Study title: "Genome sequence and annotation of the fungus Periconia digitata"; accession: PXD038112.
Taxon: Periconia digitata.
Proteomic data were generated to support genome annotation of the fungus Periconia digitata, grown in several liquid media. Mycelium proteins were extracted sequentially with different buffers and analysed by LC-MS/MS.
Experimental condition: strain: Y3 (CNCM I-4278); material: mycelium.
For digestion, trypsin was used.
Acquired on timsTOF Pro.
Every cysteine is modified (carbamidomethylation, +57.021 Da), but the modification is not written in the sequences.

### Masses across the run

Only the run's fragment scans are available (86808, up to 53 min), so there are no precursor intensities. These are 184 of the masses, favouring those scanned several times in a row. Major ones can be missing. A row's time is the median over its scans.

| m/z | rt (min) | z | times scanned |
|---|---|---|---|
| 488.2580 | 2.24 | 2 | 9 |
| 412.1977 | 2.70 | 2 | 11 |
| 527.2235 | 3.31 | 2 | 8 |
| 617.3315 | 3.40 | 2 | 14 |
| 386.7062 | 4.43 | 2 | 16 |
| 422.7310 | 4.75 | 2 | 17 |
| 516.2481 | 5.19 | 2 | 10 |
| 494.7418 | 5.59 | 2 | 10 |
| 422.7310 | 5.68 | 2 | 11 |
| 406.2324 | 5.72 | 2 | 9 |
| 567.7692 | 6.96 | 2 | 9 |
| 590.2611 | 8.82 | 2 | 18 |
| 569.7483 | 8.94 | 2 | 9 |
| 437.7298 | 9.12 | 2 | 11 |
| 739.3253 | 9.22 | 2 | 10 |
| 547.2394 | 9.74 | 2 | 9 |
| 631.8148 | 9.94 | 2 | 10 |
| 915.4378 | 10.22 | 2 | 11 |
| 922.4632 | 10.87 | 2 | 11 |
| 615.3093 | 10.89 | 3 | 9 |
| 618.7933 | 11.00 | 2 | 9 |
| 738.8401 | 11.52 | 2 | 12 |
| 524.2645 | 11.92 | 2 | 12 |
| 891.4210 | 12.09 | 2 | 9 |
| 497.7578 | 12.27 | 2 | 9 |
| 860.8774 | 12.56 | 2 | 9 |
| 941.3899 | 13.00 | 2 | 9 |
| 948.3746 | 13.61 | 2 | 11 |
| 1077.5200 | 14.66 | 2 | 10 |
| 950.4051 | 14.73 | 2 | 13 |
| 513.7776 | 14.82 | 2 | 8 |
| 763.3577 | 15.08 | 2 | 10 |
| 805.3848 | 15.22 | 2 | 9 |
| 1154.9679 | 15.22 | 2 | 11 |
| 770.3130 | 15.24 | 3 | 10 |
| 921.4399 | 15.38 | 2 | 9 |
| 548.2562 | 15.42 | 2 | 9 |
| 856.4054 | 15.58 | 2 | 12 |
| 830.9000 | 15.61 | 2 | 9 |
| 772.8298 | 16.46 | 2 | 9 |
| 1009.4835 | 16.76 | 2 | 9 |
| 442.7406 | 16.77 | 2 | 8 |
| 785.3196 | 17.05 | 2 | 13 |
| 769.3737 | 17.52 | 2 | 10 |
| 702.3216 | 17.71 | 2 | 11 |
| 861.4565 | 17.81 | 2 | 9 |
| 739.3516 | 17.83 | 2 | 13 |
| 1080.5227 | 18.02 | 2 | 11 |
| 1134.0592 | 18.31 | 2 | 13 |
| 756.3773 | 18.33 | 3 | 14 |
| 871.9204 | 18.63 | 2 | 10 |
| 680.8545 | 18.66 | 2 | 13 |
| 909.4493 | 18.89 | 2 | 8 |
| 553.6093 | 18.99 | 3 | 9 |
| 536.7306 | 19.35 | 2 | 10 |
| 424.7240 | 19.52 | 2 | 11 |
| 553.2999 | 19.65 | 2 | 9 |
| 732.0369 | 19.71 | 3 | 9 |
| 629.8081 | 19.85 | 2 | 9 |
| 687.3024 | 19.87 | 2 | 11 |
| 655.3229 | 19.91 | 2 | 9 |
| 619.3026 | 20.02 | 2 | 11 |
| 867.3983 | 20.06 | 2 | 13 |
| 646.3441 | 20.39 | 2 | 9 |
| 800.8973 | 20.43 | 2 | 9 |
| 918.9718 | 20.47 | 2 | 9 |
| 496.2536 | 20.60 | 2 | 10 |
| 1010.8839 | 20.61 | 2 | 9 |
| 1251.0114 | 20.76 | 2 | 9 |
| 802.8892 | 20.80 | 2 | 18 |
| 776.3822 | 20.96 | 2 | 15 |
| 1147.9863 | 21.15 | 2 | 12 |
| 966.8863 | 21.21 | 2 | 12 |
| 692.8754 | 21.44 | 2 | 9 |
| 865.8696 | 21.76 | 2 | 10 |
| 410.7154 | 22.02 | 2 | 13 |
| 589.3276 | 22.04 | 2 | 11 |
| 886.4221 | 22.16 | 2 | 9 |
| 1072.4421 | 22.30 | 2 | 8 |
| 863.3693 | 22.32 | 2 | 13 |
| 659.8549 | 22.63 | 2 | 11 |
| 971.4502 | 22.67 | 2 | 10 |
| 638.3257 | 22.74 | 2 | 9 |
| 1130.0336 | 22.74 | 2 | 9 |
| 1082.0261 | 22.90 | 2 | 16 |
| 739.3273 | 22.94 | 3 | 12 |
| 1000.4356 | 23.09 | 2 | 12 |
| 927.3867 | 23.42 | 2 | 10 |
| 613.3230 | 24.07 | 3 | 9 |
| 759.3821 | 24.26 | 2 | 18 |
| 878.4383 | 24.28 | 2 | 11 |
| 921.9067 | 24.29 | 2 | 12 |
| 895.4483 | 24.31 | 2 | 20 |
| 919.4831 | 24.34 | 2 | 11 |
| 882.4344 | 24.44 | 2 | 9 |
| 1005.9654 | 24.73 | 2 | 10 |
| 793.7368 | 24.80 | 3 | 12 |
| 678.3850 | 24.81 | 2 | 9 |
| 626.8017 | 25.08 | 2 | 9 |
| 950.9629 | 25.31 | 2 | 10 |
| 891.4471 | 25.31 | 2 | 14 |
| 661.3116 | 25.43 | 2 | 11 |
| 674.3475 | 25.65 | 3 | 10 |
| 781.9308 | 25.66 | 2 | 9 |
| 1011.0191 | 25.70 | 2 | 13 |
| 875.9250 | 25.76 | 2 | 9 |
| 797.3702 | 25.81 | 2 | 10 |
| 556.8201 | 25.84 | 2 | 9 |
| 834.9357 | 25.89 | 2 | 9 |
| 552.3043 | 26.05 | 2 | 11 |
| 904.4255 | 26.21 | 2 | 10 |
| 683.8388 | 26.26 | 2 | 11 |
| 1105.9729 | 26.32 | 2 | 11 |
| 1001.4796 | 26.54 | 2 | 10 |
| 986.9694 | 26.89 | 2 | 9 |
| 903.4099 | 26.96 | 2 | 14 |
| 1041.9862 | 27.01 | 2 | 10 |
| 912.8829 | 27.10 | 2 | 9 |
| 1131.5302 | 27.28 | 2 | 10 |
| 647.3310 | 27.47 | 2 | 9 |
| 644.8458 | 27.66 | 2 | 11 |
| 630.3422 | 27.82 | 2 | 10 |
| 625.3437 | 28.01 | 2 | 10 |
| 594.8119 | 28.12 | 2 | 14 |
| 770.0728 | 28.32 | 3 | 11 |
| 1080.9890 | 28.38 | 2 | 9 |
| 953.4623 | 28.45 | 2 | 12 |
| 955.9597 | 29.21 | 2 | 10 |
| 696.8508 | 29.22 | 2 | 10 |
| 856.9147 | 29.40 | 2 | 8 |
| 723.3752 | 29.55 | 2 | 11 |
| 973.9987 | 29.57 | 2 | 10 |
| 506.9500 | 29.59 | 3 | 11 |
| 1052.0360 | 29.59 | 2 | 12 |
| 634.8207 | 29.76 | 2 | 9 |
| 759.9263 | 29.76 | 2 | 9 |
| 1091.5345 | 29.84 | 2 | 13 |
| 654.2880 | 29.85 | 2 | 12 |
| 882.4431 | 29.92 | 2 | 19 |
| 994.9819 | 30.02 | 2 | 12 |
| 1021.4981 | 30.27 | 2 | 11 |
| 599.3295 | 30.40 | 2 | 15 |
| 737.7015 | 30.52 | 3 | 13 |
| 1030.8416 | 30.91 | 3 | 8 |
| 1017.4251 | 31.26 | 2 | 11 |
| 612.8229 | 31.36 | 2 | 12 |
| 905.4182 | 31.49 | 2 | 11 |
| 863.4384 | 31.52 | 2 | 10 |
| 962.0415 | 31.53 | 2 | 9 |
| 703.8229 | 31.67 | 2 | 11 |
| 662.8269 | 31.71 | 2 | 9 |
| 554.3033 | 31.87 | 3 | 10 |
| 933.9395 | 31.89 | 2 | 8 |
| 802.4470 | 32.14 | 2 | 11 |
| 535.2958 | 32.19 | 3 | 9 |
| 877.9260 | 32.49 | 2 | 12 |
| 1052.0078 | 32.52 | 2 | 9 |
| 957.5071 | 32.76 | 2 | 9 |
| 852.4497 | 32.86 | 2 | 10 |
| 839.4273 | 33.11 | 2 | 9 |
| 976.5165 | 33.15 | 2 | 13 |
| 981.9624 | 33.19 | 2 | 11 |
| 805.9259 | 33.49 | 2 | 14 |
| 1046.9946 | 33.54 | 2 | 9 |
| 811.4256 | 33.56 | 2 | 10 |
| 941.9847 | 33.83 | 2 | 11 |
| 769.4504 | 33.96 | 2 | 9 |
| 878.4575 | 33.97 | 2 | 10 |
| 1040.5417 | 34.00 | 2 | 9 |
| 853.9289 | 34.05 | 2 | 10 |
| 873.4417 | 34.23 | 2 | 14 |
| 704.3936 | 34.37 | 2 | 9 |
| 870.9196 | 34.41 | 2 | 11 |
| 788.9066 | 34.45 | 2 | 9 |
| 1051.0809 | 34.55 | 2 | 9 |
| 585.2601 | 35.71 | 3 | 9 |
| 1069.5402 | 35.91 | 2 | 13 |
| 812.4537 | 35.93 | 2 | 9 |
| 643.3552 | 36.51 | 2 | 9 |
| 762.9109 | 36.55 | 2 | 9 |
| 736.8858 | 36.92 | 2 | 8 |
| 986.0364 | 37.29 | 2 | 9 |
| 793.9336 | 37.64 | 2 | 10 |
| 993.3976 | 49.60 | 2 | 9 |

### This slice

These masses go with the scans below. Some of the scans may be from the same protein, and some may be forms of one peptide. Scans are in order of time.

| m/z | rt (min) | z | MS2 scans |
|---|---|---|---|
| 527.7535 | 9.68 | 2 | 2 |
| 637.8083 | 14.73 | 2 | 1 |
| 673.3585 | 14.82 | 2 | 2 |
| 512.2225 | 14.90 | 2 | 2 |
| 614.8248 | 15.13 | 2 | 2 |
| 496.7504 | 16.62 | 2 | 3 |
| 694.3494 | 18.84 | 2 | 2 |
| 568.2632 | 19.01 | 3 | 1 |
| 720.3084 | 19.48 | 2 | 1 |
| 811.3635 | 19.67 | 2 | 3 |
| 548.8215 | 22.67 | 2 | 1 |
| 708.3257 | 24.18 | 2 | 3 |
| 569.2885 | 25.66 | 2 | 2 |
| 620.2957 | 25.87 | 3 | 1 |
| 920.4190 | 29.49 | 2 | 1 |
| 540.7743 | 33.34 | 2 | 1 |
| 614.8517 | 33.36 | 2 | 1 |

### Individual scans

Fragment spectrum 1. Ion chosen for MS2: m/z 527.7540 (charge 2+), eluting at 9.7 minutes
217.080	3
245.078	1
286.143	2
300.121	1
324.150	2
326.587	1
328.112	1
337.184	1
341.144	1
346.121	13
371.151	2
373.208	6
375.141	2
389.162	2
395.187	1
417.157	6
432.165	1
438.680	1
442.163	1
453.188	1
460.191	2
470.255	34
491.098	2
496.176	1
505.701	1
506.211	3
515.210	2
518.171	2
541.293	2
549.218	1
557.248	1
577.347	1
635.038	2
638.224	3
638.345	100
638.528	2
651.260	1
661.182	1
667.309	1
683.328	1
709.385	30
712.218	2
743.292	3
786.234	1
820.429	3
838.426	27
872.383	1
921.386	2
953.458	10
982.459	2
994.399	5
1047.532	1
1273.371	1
Interpreted peaks: 373.208 [y3], 470.255 [y4], 541.293 [y5], 638.345 [y6], 709.385 [y7], 838.426 [y8], 953.458 [y9], 217.080 [b2], 346.121 [b3], 417.157 [b4], 328.112 [b3-H2O], 389.162 [a4], 324.150 [int. PPE], 337.184 [int. APAP], 395.187 [int. APPE]
Candidates, best first:
1. TDEAPAPPEK (high)
Source protein: GTPase-activating protein GYP5 (PDIGIT_LOCUS1644, A0A9W4XEC2)

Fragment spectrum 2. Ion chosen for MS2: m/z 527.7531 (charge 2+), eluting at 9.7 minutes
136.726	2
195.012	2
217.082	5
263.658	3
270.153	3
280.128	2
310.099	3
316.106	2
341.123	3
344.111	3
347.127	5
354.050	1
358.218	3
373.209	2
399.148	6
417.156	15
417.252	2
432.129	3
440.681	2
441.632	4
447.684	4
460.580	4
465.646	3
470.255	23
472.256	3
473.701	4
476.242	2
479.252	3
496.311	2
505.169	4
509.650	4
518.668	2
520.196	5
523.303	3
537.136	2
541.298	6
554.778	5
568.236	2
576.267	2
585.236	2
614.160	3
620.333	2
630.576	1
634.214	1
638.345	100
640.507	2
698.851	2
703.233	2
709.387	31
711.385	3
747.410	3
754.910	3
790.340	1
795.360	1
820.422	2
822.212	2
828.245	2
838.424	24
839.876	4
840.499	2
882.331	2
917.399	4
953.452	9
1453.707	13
Same precursor as scan 1 and at about the same time. Shared peaks include that scan's b4, y3, y4, y5, y6, y7, y8 and y9.
Interpreted peaks: 373.209 [y3], 470.255 [y4], 541.298 [y5], 638.345 [y6], 709.387 [y7], 838.424 [y8], 953.452 [y9], 217.082 [b2], 417.156 [b4], 620.333 [y6-H2O], 820.422 [y8-H2O], 399.148 [b4-H2O]
Candidates, best first:
1. TDEAPAPPEK (high)
Source protein: GTPase-activating protein GYP5 (PDIGIT_LOCUS1644, A0A9W4XEC2)

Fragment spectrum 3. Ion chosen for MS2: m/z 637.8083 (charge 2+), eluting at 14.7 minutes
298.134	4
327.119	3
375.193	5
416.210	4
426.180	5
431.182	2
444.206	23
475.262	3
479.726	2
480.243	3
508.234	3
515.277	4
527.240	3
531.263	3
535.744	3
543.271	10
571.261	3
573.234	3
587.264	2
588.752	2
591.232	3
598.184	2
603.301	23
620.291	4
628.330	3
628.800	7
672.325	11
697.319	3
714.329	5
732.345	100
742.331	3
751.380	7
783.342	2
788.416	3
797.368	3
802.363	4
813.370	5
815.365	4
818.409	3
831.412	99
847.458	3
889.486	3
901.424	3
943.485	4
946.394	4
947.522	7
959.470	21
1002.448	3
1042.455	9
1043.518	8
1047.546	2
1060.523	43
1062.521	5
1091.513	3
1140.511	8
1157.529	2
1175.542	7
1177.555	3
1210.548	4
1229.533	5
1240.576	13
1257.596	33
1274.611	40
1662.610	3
Interpreted peaks: 375.193 [y3], 603.301 [y5], 732.345 [y6], 831.412 [y7], 416.210 [y7^2], 959.470 [y8], 480.243 [y8^2], 1060.523 [y9], 1175.542 [y10], 444.206 [b4], 543.271 [b5], 672.325 [b6], 714.329 [y6-H2O], 1157.529 [y10-H2O], 298.134 [b3-H2O], 783.342 [b7-H2O], 515.277 [a5], 628.800 [prec-H2O^2], 1274.611 [prec]
Candidates, best first:
1. VDTQVEEVEAR (high)
Source protein: GTPase-activating protein GYP5 (PDIGIT_LOCUS1644, A0A9W4XEC2)

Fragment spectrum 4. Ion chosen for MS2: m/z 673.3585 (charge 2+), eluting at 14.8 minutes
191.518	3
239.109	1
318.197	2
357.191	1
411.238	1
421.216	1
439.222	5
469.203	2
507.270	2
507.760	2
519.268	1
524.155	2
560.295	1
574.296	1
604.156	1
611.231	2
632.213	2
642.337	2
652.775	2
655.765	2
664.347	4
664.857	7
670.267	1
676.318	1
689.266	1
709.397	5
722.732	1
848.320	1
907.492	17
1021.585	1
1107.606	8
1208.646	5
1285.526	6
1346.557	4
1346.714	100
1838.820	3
Interpreted peaks: 709.397 [y7], 907.492 [y9], 1107.606 [y11], 1208.646 [y12], 239.109 [b2], 439.222 [b4], 421.216 [b4-H2O], 664.347 [prec-H2O^2], 664.857 [prec-NH3^2]
Candidates, best first:
1. HTSLPTPPAAPTR (fairly high)
Source protein: GTPase-activating protein GYP5 (PDIGIT_LOCUS1644, A0A9W4XEC2)

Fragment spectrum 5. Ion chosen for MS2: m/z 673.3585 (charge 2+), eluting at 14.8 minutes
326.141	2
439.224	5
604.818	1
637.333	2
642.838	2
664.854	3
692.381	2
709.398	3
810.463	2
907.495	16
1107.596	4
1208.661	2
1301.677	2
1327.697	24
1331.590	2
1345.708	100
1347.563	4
The same precursor as scan 4 and at about the same time. Shared peaks include scan 4's b4, y7, y9, y11 and y12.
Interpreted peaks: 709.398 [y7], 810.463 [y8], 907.495 [y9], 1107.596 [y11], 1208.661 [y12], 326.141 [b3], 439.224 [b4], 637.333 [b6], 692.381 [y7-NH3], 664.854 [prec-NH3^2]
Candidates, best first:
1. HTSLPTPPAAPTR (high)
Source protein: GTPase-activating protein GYP5 (PDIGIT_LOCUS1644, A0A9W4XEC2)

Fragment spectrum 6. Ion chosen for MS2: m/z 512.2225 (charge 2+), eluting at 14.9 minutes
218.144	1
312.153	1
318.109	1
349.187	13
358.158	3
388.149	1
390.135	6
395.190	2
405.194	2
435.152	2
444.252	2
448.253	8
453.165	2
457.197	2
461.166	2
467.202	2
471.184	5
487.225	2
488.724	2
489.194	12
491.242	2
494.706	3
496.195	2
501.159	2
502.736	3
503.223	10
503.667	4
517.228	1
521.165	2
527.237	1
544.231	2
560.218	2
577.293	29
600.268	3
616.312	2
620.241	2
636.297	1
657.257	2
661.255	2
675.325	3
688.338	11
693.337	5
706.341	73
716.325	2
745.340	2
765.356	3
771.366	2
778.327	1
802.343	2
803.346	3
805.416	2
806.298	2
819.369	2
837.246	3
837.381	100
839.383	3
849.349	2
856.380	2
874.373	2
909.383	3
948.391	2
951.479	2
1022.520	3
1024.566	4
Interpreted peaks: 218.144 [y2], 349.187 [y3], 448.253 [y4], 577.293 [y5], 706.341 [y6], 837.381 [y7], 318.109 [b3], 806.298 [b7], 688.338 [y6-H2O], 819.369 [y7-H2O], 948.391 [y8-H2O], 657.257 [b6-H2O], 503.223 [prec-H2O^2], 358.158 [int. EEV], 489.194 [int. MEEV]
Candidates, best first:
1. GEMEEVMAK (high)
Source protein: GTPase-activating protein GYP5 (PDIGIT_LOCUS1644, A0A9W4XEC2)

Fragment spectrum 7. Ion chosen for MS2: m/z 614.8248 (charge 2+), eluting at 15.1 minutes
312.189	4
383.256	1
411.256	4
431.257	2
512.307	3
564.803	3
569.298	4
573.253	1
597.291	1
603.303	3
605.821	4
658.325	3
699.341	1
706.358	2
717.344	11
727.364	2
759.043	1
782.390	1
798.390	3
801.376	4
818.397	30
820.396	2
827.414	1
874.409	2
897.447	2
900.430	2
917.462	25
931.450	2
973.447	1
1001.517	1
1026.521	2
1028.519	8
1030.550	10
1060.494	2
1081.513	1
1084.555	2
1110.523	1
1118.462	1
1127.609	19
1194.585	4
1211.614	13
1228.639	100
Interpreted peaks: 431.257 [y4], 603.303 [y6], 717.344 [y7], 818.397 [y8], 917.462 [y9], 1030.550 [y10], 1127.609 [y11], 312.189 [b3], 411.256 [b4], 512.307 [b5], 798.390 [b8], 699.341 [y7-H2O], 801.376 [y8-NH3], 900.430 [y9-NH3], 605.821 [prec-H2O^2], 1228.639 [prec]
Candidates, best first:
1. TPIVTNGDINGK (high)
Source protein: GTPase-activating protein GYP5 (PDIGIT_LOCUS1644, A0A9W4XEC2)

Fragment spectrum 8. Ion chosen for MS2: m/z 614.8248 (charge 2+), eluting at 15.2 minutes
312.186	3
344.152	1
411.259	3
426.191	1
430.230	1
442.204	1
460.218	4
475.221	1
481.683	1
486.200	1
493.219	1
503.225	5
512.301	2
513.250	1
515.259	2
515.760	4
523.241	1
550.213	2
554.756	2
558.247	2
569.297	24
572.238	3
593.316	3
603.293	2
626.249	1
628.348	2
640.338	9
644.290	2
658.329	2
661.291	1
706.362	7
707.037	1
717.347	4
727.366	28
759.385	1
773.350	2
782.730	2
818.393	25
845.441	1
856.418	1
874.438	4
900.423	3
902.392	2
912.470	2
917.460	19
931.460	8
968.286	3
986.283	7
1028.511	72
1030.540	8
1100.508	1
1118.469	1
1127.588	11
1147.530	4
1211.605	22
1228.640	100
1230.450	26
Same precursor as scan 7 and at about the same time. Shared peaks include scan 7's b4, b5, y6, y7, y8, y9, y10 and y11.
Interpreted peaks: 603.293 [y6], 717.347 [y7], 818.393 [y8], 917.460 [y9], 1030.540 [y10], 1127.588 [y11], 312.186 [b3], 411.259 [b4], 512.301 [b5], 900.423 [y9-NH3], 1228.640 [prec]
Candidates, best first:
1. TPIVTNGDINGK (fairly high)
Source protein: GTPase-activating protein GYP5 (PDIGIT_LOCUS1644, A0A9W4XEC2)

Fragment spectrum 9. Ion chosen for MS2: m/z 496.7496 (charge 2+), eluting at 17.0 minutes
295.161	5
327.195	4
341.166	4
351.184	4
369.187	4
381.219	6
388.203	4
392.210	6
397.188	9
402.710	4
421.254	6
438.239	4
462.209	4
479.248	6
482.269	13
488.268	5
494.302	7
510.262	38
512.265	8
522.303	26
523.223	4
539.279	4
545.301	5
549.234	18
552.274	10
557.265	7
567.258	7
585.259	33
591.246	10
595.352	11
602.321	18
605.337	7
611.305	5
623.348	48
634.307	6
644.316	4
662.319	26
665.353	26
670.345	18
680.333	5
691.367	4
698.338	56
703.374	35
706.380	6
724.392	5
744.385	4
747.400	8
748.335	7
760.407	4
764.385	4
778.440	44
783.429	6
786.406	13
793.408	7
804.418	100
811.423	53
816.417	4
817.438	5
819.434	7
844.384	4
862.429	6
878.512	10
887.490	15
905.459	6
Interpreted peaks: no assignments
Candidates, best first: unidentified

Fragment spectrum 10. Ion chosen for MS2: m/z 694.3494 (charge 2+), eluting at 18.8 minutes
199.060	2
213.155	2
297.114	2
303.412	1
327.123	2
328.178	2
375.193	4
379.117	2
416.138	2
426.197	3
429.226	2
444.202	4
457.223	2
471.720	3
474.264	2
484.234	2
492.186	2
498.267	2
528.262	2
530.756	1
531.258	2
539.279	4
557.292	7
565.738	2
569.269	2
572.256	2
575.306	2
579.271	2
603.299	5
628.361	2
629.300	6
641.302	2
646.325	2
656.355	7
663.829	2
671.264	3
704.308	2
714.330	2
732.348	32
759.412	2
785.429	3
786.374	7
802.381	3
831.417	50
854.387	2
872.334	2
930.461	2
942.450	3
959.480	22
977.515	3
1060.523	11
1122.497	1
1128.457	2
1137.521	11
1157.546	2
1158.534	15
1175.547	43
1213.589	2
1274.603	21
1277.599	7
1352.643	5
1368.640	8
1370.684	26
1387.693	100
Against scan 3, this peptide measures about 113.08 Da heavier. Shared peaks include scan 3's y3, y5, y6, y7, y8, y9 and y10. Moved by the same mass: scan 3's b4 to 557.292 (b5 here), b5 to 656.355 (b6 here).
Interpreted peaks: 375.193 [y3], 474.264 [y4], 603.299 [y5], 732.348 [y6], 831.417 [y7], 959.480 [y8], 1060.523 [y9], 530.756 [y9^2], 1175.547 [y10], 1274.603 [y11], 213.155 [b2], 429.226 [b4], 557.292 [b5], 656.355 [b6], 1213.589 [b11], 714.330 [y6-H2O], 942.450 [y8-NH3], 471.720 [y8-NH3^2], 1157.546 [y10-H2O], 1158.534 [y10-NH3], 579.271 [y10-H2O^2], 629.300 [y11-NH3^2], 539.279 [b5-H2O], 628.361 [a6], 1387.693 [prec], 457.223 [int. VEEV]
Candidates, best first:
1. IVDTQVEEVEAR (high)
Source protein: GTPase-activating protein GYP5 (PDIGIT_LOCUS1644, A0A9W4XEC2)

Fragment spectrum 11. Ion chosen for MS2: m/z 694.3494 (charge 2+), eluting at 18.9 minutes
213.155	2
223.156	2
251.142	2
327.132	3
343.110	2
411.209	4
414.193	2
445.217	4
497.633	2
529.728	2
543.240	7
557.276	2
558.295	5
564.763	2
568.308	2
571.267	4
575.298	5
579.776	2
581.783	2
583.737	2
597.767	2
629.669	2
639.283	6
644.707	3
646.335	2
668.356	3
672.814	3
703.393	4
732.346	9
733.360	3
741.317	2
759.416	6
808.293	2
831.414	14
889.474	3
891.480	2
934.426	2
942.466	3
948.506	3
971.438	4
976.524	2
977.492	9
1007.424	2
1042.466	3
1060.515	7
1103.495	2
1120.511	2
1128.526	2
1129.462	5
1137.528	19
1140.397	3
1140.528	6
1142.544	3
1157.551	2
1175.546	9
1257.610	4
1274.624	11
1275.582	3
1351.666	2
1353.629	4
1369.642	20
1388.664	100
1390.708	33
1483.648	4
The same precursor as scan 10 and at about the same time. Recurring here: that scan's b2, y6, y7, y9, y10 and y11.
Interpreted peaks: 732.346 [y6], 831.414 [y7], 1060.515 [y9], 1175.546 [y10], 1274.624 [y11], 213.155 [b2], 1142.544 [b10], 1157.551 [y10-H2O]
Candidates, best first:
1. IVDTQVEEVEAR (high)
Source protein: GTPase-activating protein GYP5 (PDIGIT_LOCUS1644, A0A9W4XEC2)

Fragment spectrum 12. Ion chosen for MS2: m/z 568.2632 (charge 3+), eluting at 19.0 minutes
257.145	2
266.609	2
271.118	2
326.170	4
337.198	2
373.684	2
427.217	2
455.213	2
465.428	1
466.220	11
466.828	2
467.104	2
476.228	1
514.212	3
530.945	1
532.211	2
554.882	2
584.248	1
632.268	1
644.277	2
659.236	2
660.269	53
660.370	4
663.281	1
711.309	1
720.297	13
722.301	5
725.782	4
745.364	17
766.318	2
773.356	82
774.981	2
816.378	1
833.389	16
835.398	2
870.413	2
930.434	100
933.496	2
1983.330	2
Interpreted peaks: 476.228 [y4], 720.297 [y6], 833.389 [y7], 930.434 [y8], 532.211 [b4], 266.609 [b4^2], 660.269 [b6], 773.356 [b7], 870.413 [b8], 271.118 [b2-NH3], 514.212 [b4-H2O], 326.170 [int. PLD], 584.248 [int. PLDEE]
Candidates, best first:
1. MRDEAGIPLDEEAEK (fairly high)
Source protein: GTPase-activating protein GYP5 (PDIGIT_LOCUS1644, A0A9W4XEC2)

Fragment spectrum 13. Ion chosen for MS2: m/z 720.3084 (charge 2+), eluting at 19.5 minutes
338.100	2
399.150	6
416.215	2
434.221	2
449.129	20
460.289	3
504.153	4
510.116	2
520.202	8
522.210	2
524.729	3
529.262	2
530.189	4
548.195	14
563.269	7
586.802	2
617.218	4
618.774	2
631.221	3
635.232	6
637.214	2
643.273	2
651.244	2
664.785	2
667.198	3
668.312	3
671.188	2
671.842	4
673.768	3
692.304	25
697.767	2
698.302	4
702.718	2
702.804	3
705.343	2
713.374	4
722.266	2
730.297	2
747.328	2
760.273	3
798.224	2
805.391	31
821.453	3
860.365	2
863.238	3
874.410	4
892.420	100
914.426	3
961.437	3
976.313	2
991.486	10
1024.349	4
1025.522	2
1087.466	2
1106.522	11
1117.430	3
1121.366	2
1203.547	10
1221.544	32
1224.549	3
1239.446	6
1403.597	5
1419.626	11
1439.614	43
Interpreted peaks: 434.221 [y4], 563.269 [y5], 692.304 [y6], 805.391 [y7], 892.420 [y8], 991.486 [y9], 1106.522 [y10], 1221.544 [y11], 449.129 [b4], 548.195 [b5], 635.232 [b6], 416.215 [y4-H2O], 874.410 [y8-H2O], 1203.547 [y11-H2O], 530.189 [b5-H2O], 617.218 [b6-H2O], 730.297 [b7-H2O], 1117.430 [b10-H2O], 520.202 [a5], 1439.614 [prec]
Candidates, best first:
1. SMDDVSLEEEGTK (high)
Source protein: GTPase-activating protein GYP5 (PDIGIT_LOCUS1644, A0A9W4XEC2)

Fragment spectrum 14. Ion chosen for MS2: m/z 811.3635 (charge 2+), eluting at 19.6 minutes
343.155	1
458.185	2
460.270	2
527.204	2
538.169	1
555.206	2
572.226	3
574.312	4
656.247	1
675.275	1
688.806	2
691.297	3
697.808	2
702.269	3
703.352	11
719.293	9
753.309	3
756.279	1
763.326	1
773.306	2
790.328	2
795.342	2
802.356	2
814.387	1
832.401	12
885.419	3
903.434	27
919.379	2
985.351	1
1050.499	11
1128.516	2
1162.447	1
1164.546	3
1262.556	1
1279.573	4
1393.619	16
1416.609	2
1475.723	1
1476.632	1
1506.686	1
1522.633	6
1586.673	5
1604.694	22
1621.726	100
Interpreted peaks: 460.270 [y4], 574.312 [y5], 703.352 [y6], 832.401 [y7], 903.434 [y8], 1050.499 [y9], 1164.546 [y10], 1279.573 [y11], 1393.619 [y12], 1522.633 [y13], 343.155 [b3], 458.185 [b4], 572.226 [b5], 719.293 [b6], 790.328 [b7], 919.379 [b8], 1162.447 [b10], 814.387 [y7-H2O], 885.419 [y8-H2O], 1262.556 [y11-NH3], 688.806 [y12-NH3^2], 753.309 [y13-NH3^2], 555.206 [b5-NH3], 702.269 [b6-NH3], 773.306 [b7-NH3], 691.297 [a6], 802.356 [prec-H2O^2], 1621.726 [prec]
Candidates, best first:
1. VENDNFAEENEALK (high)
Source protein: GTPase-activating protein GYP5 (PDIGIT_LOCUS1644, A0A9W4XEC2)

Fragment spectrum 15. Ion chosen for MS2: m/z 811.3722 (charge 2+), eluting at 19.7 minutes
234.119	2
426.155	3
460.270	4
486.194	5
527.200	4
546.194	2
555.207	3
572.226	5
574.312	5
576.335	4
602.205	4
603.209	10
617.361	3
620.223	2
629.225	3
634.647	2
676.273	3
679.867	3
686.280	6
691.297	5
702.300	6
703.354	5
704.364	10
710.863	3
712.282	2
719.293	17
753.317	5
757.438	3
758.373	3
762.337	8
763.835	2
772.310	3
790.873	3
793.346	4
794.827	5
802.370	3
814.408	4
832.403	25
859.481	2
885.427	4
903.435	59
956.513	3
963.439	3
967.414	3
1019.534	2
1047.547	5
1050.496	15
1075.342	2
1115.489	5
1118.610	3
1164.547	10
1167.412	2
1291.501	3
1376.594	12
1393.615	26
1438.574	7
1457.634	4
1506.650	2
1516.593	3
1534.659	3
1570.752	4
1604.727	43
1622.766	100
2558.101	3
The same precursor as scan 14 and at about the same time. Recurring here: scan 14's y4, y5, y6, y7, y8, y9, y10 and y12.
Interpreted peaks: 460.270 [y4], 574.312 [y5], 703.354 [y6], 832.403 [y7], 903.435 [y8], 1050.496 [y9], 1164.547 [y10], 1393.615 [y12], 572.226 [b5], 719.293 [b6], 1291.501 [b11], 885.427 [y8-H2O], 1376.594 [y12-NH3], 753.317 [y13-NH3^2], 555.207 [b5-NH3], 772.310 [b7-H2O], 1457.634 [b13-H2O], 691.297 [a6], 802.370 [prec-H2O^2]
Candidates, best first:
1. VENDNFAEENEALK (high)
Source protein: GTPase-activating protein GYP5 (PDIGIT_LOCUS1644, A0A9W4XEC2)

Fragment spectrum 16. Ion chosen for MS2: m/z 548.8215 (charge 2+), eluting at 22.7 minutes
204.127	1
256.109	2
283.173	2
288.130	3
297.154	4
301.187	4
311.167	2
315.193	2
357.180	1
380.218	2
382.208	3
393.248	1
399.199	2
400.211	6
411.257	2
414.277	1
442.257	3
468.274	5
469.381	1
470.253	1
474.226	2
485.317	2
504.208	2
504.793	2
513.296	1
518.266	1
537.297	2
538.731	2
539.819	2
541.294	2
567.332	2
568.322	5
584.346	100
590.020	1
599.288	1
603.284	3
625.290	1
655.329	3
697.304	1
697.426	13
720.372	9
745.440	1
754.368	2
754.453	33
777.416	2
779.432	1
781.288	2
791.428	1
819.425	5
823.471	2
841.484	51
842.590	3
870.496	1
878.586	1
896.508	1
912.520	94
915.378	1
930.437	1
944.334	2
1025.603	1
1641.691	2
Interpreted peaks: 584.346 [y5], 697.426 [y6], 754.453 [y7], 841.484 [y8], 912.520 [y9], 1025.603 [y10], 400.211 [b5], 513.296 [b6], 823.471 [y8-H2O], 504.793 [y10-NH3^2], 382.208 [b5-H2O], 791.428 [b9-H2O], 539.819 [prec-H2O^2], 297.154 [int. PQA]
Candidates, best first:
1. AIASGIPQAIR (high)
Source protein: GTPase-activating protein GYP5 (PDIGIT_LOCUS1644, A0A9W4XEC2)

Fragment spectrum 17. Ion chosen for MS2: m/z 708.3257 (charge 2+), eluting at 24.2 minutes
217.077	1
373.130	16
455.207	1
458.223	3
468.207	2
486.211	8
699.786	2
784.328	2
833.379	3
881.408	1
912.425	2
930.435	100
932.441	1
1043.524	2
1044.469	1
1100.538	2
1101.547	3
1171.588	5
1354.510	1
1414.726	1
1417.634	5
Compared with scan 12, this peptide measures about 287.13 Da lighter. The peaks in common include scan 12's y7 and y8. Shifted by that mass: scan 12's b6 to 373.130 (b4 here).
Interpreted peaks: 833.379 [y7], 930.435 [y8], 1043.524 [y9], 1100.538 [y10], 1171.588 [y11], 373.130 [b4], 486.211 [b5], 458.223 [y4-H2O], 912.425 [y8-H2O], 468.207 [b5-H2O], 217.077 [a2], 455.207 [int. PLDE]
Candidates, best first:
1. DEAGIPLDEEAEK (fairly high)
Source protein: GTPase-activating protein GYP5 (PDIGIT_LOCUS1644, A0A9W4XEC2)

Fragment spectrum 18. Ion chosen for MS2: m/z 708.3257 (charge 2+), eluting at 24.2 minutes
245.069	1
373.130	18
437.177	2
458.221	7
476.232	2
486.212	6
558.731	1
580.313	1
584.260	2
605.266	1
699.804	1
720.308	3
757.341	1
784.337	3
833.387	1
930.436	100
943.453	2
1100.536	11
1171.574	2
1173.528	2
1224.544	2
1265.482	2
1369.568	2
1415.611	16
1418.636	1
The same precursor as scan 17 and at about the same time. Recurring here: scan 17's b4, b5, y7, y8, y10 and y11.
Interpreted peaks: 476.232 [y4], 605.266 [y5], 720.308 [y6], 833.387 [y7], 930.436 [y8], 1100.536 [y10], 1171.574 [y11], 373.130 [b4], 486.212 [b5], 458.221 [y4-H2O], 699.804 [prec-NH3^2]
Candidates, best first:
1. DEAGIPLDEEAEK (high)
Source protein: GTPase-activating protein GYP5 (PDIGIT_LOCUS1644, A0A9W4XEC2)

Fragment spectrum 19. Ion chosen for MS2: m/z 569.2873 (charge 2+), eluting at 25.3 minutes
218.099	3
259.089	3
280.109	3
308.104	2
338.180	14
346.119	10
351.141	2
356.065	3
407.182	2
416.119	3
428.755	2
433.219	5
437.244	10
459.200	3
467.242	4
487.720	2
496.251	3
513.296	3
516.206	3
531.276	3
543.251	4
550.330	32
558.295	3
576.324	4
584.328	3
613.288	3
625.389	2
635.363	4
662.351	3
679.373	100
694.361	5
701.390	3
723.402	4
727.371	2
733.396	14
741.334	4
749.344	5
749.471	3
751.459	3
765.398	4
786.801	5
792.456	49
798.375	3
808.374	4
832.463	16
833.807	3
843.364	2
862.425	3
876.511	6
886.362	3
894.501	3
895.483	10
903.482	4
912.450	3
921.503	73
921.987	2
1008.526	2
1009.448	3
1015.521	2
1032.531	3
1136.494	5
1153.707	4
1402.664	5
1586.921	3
Interpreted peaks: 338.180 [y2], 437.244 [y3], 550.330 [y4], 679.373 [y5], 792.456 [y6], 921.503 [y7], 346.119 [b3], 459.200 [b4], 662.351 [y5-NH3], 903.482 [y7-H2O], 1032.531 [y8-H2O], 259.089 [int. EE]
Candidates, best first:
1. SEELEIVYR (high)
Source protein: GTPase-activating protein GYP5 (PDIGIT_LOCUS1644, A0A9W4XEC2)

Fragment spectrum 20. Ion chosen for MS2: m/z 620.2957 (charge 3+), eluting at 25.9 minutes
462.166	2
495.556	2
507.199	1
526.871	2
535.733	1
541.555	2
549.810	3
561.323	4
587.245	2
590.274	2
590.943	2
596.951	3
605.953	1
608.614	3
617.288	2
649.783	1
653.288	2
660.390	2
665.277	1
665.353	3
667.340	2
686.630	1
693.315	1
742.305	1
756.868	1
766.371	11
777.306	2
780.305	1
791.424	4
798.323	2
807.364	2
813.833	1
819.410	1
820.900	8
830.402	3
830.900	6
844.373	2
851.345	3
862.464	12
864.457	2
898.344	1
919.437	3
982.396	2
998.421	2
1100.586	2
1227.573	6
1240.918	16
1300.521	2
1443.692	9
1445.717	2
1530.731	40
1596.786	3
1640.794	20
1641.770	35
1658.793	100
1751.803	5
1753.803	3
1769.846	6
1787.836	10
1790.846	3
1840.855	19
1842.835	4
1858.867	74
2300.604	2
Interpreted peaks: 561.323 [y5], 660.390 [y6], 791.424 [y7], 862.464 [y8], 549.810 [y10^2], 1443.692 [y13], 1530.731 [y14], 1658.793 [y15], 1787.836 [y16], 898.344 [b8], 649.783 [b12^2], 693.315 [b13^2], 807.364 [b15^2], 756.868 [y14-H2O^2], 1640.794 [y15-H2O], 1641.770 [y15-NH3], 820.900 [y15-H2O^2], 1769.846 [y16-H2O], 742.305 [b14-NH3^2], 1858.867 [prec]
Candidates, best first:
1. AEQSDTEHVAMVSDLVK (high)
Source protein: GTPase-activating protein GYP5 (PDIGIT_LOCUS1644, A0A9W4XEC2)

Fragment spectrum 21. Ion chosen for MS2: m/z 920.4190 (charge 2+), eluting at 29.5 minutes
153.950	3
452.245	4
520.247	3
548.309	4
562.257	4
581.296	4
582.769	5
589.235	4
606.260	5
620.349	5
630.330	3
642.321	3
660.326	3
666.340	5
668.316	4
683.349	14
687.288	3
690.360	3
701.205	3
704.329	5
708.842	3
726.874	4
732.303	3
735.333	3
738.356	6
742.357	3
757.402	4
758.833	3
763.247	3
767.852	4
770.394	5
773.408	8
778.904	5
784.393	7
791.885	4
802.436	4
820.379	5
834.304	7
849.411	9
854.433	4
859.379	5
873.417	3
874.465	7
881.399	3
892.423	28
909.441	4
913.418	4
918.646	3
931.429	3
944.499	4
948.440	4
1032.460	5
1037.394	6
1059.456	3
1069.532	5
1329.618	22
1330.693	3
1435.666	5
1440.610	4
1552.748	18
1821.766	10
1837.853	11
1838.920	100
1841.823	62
Interpreted peaks: 892.423 [y8], 820.379 [y15^2], 948.440 [b9]
Candidates, best first:
1. ISVTSMDDVSLEEEGTK (very low)
Source protein: GTPase-activating protein GYP5 (PDIGIT_LOCUS1644, A0A9W4XEC2), if the peptide is right

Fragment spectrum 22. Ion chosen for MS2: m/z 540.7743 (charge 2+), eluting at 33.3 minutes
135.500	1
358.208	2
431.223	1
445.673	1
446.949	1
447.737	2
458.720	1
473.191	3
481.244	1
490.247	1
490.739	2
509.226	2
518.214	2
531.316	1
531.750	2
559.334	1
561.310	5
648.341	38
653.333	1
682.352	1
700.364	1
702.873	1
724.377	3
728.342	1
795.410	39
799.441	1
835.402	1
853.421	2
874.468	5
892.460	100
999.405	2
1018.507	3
Interpreted peaks: 561.310 [y4], 648.341 [y5], 795.410 [y6], 892.460 [y7], 490.247 [y8^2], 358.208 [y3-NH3], 481.244 [y8-H2O^2]
Candidates, best first:
1. TSPFSWLSR (high)
Source protein: GTPase-activating protein GYP5 (PDIGIT_LOCUS1644, A0A9W4XEC2)

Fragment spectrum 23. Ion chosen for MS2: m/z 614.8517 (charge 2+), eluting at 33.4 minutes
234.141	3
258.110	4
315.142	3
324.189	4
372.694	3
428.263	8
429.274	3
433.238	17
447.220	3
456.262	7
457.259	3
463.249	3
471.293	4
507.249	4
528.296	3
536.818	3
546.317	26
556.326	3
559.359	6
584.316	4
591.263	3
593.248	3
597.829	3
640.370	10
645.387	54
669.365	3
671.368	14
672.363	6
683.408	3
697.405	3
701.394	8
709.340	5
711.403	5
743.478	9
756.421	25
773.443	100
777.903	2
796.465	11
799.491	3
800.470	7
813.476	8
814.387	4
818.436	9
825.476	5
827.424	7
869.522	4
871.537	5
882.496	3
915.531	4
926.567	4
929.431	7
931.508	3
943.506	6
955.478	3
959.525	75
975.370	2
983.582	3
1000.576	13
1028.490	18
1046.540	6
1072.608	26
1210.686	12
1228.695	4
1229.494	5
Interpreted peaks: 234.141 [y2], 433.238 [y4], 546.317 [y5], 645.387 [y6], 773.443 [y7], 959.525 [y8], 1072.608 [y9], 536.818 [y9^2], 456.262 [b4], 584.316 [b5], 796.465 [b7], 756.421 [y7-NH3], 528.296 [y9-NH3^2], 428.263 [a4], 1228.695 [prec], 315.142 [int. WQ]
Candidates, best first:
1. GVIWQVLAQSK (high)
Source protein: GTPase-activating protein GYP5 (PDIGIT_LOCUS1644, A0A9W4XEC2)

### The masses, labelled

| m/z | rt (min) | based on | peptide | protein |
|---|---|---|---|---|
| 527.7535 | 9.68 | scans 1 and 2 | TDEAPAPPEK | GTPase-activating protein GYP5 (A0A9W4XEC2) |
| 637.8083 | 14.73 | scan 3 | VDTQVEEVEAR | GTPase-activating protein GYP5 (A0A9W4XEC2) |
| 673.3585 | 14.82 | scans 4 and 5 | HTSLPTPPAAPTR | GTPase-activating protein GYP5 (A0A9W4XEC2) |
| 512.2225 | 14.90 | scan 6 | GEMEEVMAK | GTPase-activating protein GYP5 (A0A9W4XEC2) |
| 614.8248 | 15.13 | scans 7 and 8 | TPIVTNGDINGK | GTPase-activating protein GYP5 (A0A9W4XEC2) |
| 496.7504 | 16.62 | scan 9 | unknown | - |
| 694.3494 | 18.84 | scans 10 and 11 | IVDTQVEEVEAR | GTPase-activating protein GYP5 (A0A9W4XEC2) |
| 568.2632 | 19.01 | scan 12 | MRDEAGIPLDEEAEK | GTPase-activating protein GYP5 (A0A9W4XEC2) |
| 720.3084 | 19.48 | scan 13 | SMDDVSLEEEGTK | GTPase-activating protein GYP5 (A0A9W4XEC2) |
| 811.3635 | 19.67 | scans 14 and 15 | VENDNFAEENEALK | GTPase-activating protein GYP5 (A0A9W4XEC2) |
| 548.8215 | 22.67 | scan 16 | AIASGIPQAIR | GTPase-activating protein GYP5 (A0A9W4XEC2) |
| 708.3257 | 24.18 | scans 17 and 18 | DEAGIPLDEEAEK | GTPase-activating protein GYP5 (A0A9W4XEC2) |
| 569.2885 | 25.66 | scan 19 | SEELEIVYR | GTPase-activating protein GYP5 (A0A9W4XEC2) |
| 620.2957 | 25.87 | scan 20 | AEQSDTEHVAMVSDLVK | GTPase-activating protein GYP5 (A0A9W4XEC2) |
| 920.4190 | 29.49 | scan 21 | ISVTSMDDVSLEEEGTK (only a guess) | GTPase-activating protein GYP5 (A0A9W4XEC2), if the peptide is right |
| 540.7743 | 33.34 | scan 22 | TSPFSWLSR | GTPase-activating protein GYP5 (A0A9W4XEC2) |
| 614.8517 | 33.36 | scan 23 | GVIWQVLAQSK | GTPase-activating protein GYP5 (A0A9W4XEC2) |

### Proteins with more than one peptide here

- Scans 1, 2, 3, 4, 5, 6, 7, 8, 10, 11, 12, 13, 14, 15, 16, 17, 18, 19, 20, 22 and 23: 15 peptides of GTPase-activating protein GYP5 (PDIGIT_LOCUS1644, A0A9W4XEC2). These scans cover residues 86-95, 123-135, 179-191, 194-202, 265-279, 368-398, 414-425, 768-784, 787-800, 809-820 and 823-831 of its 883 residues. Scan 21 may belong here too.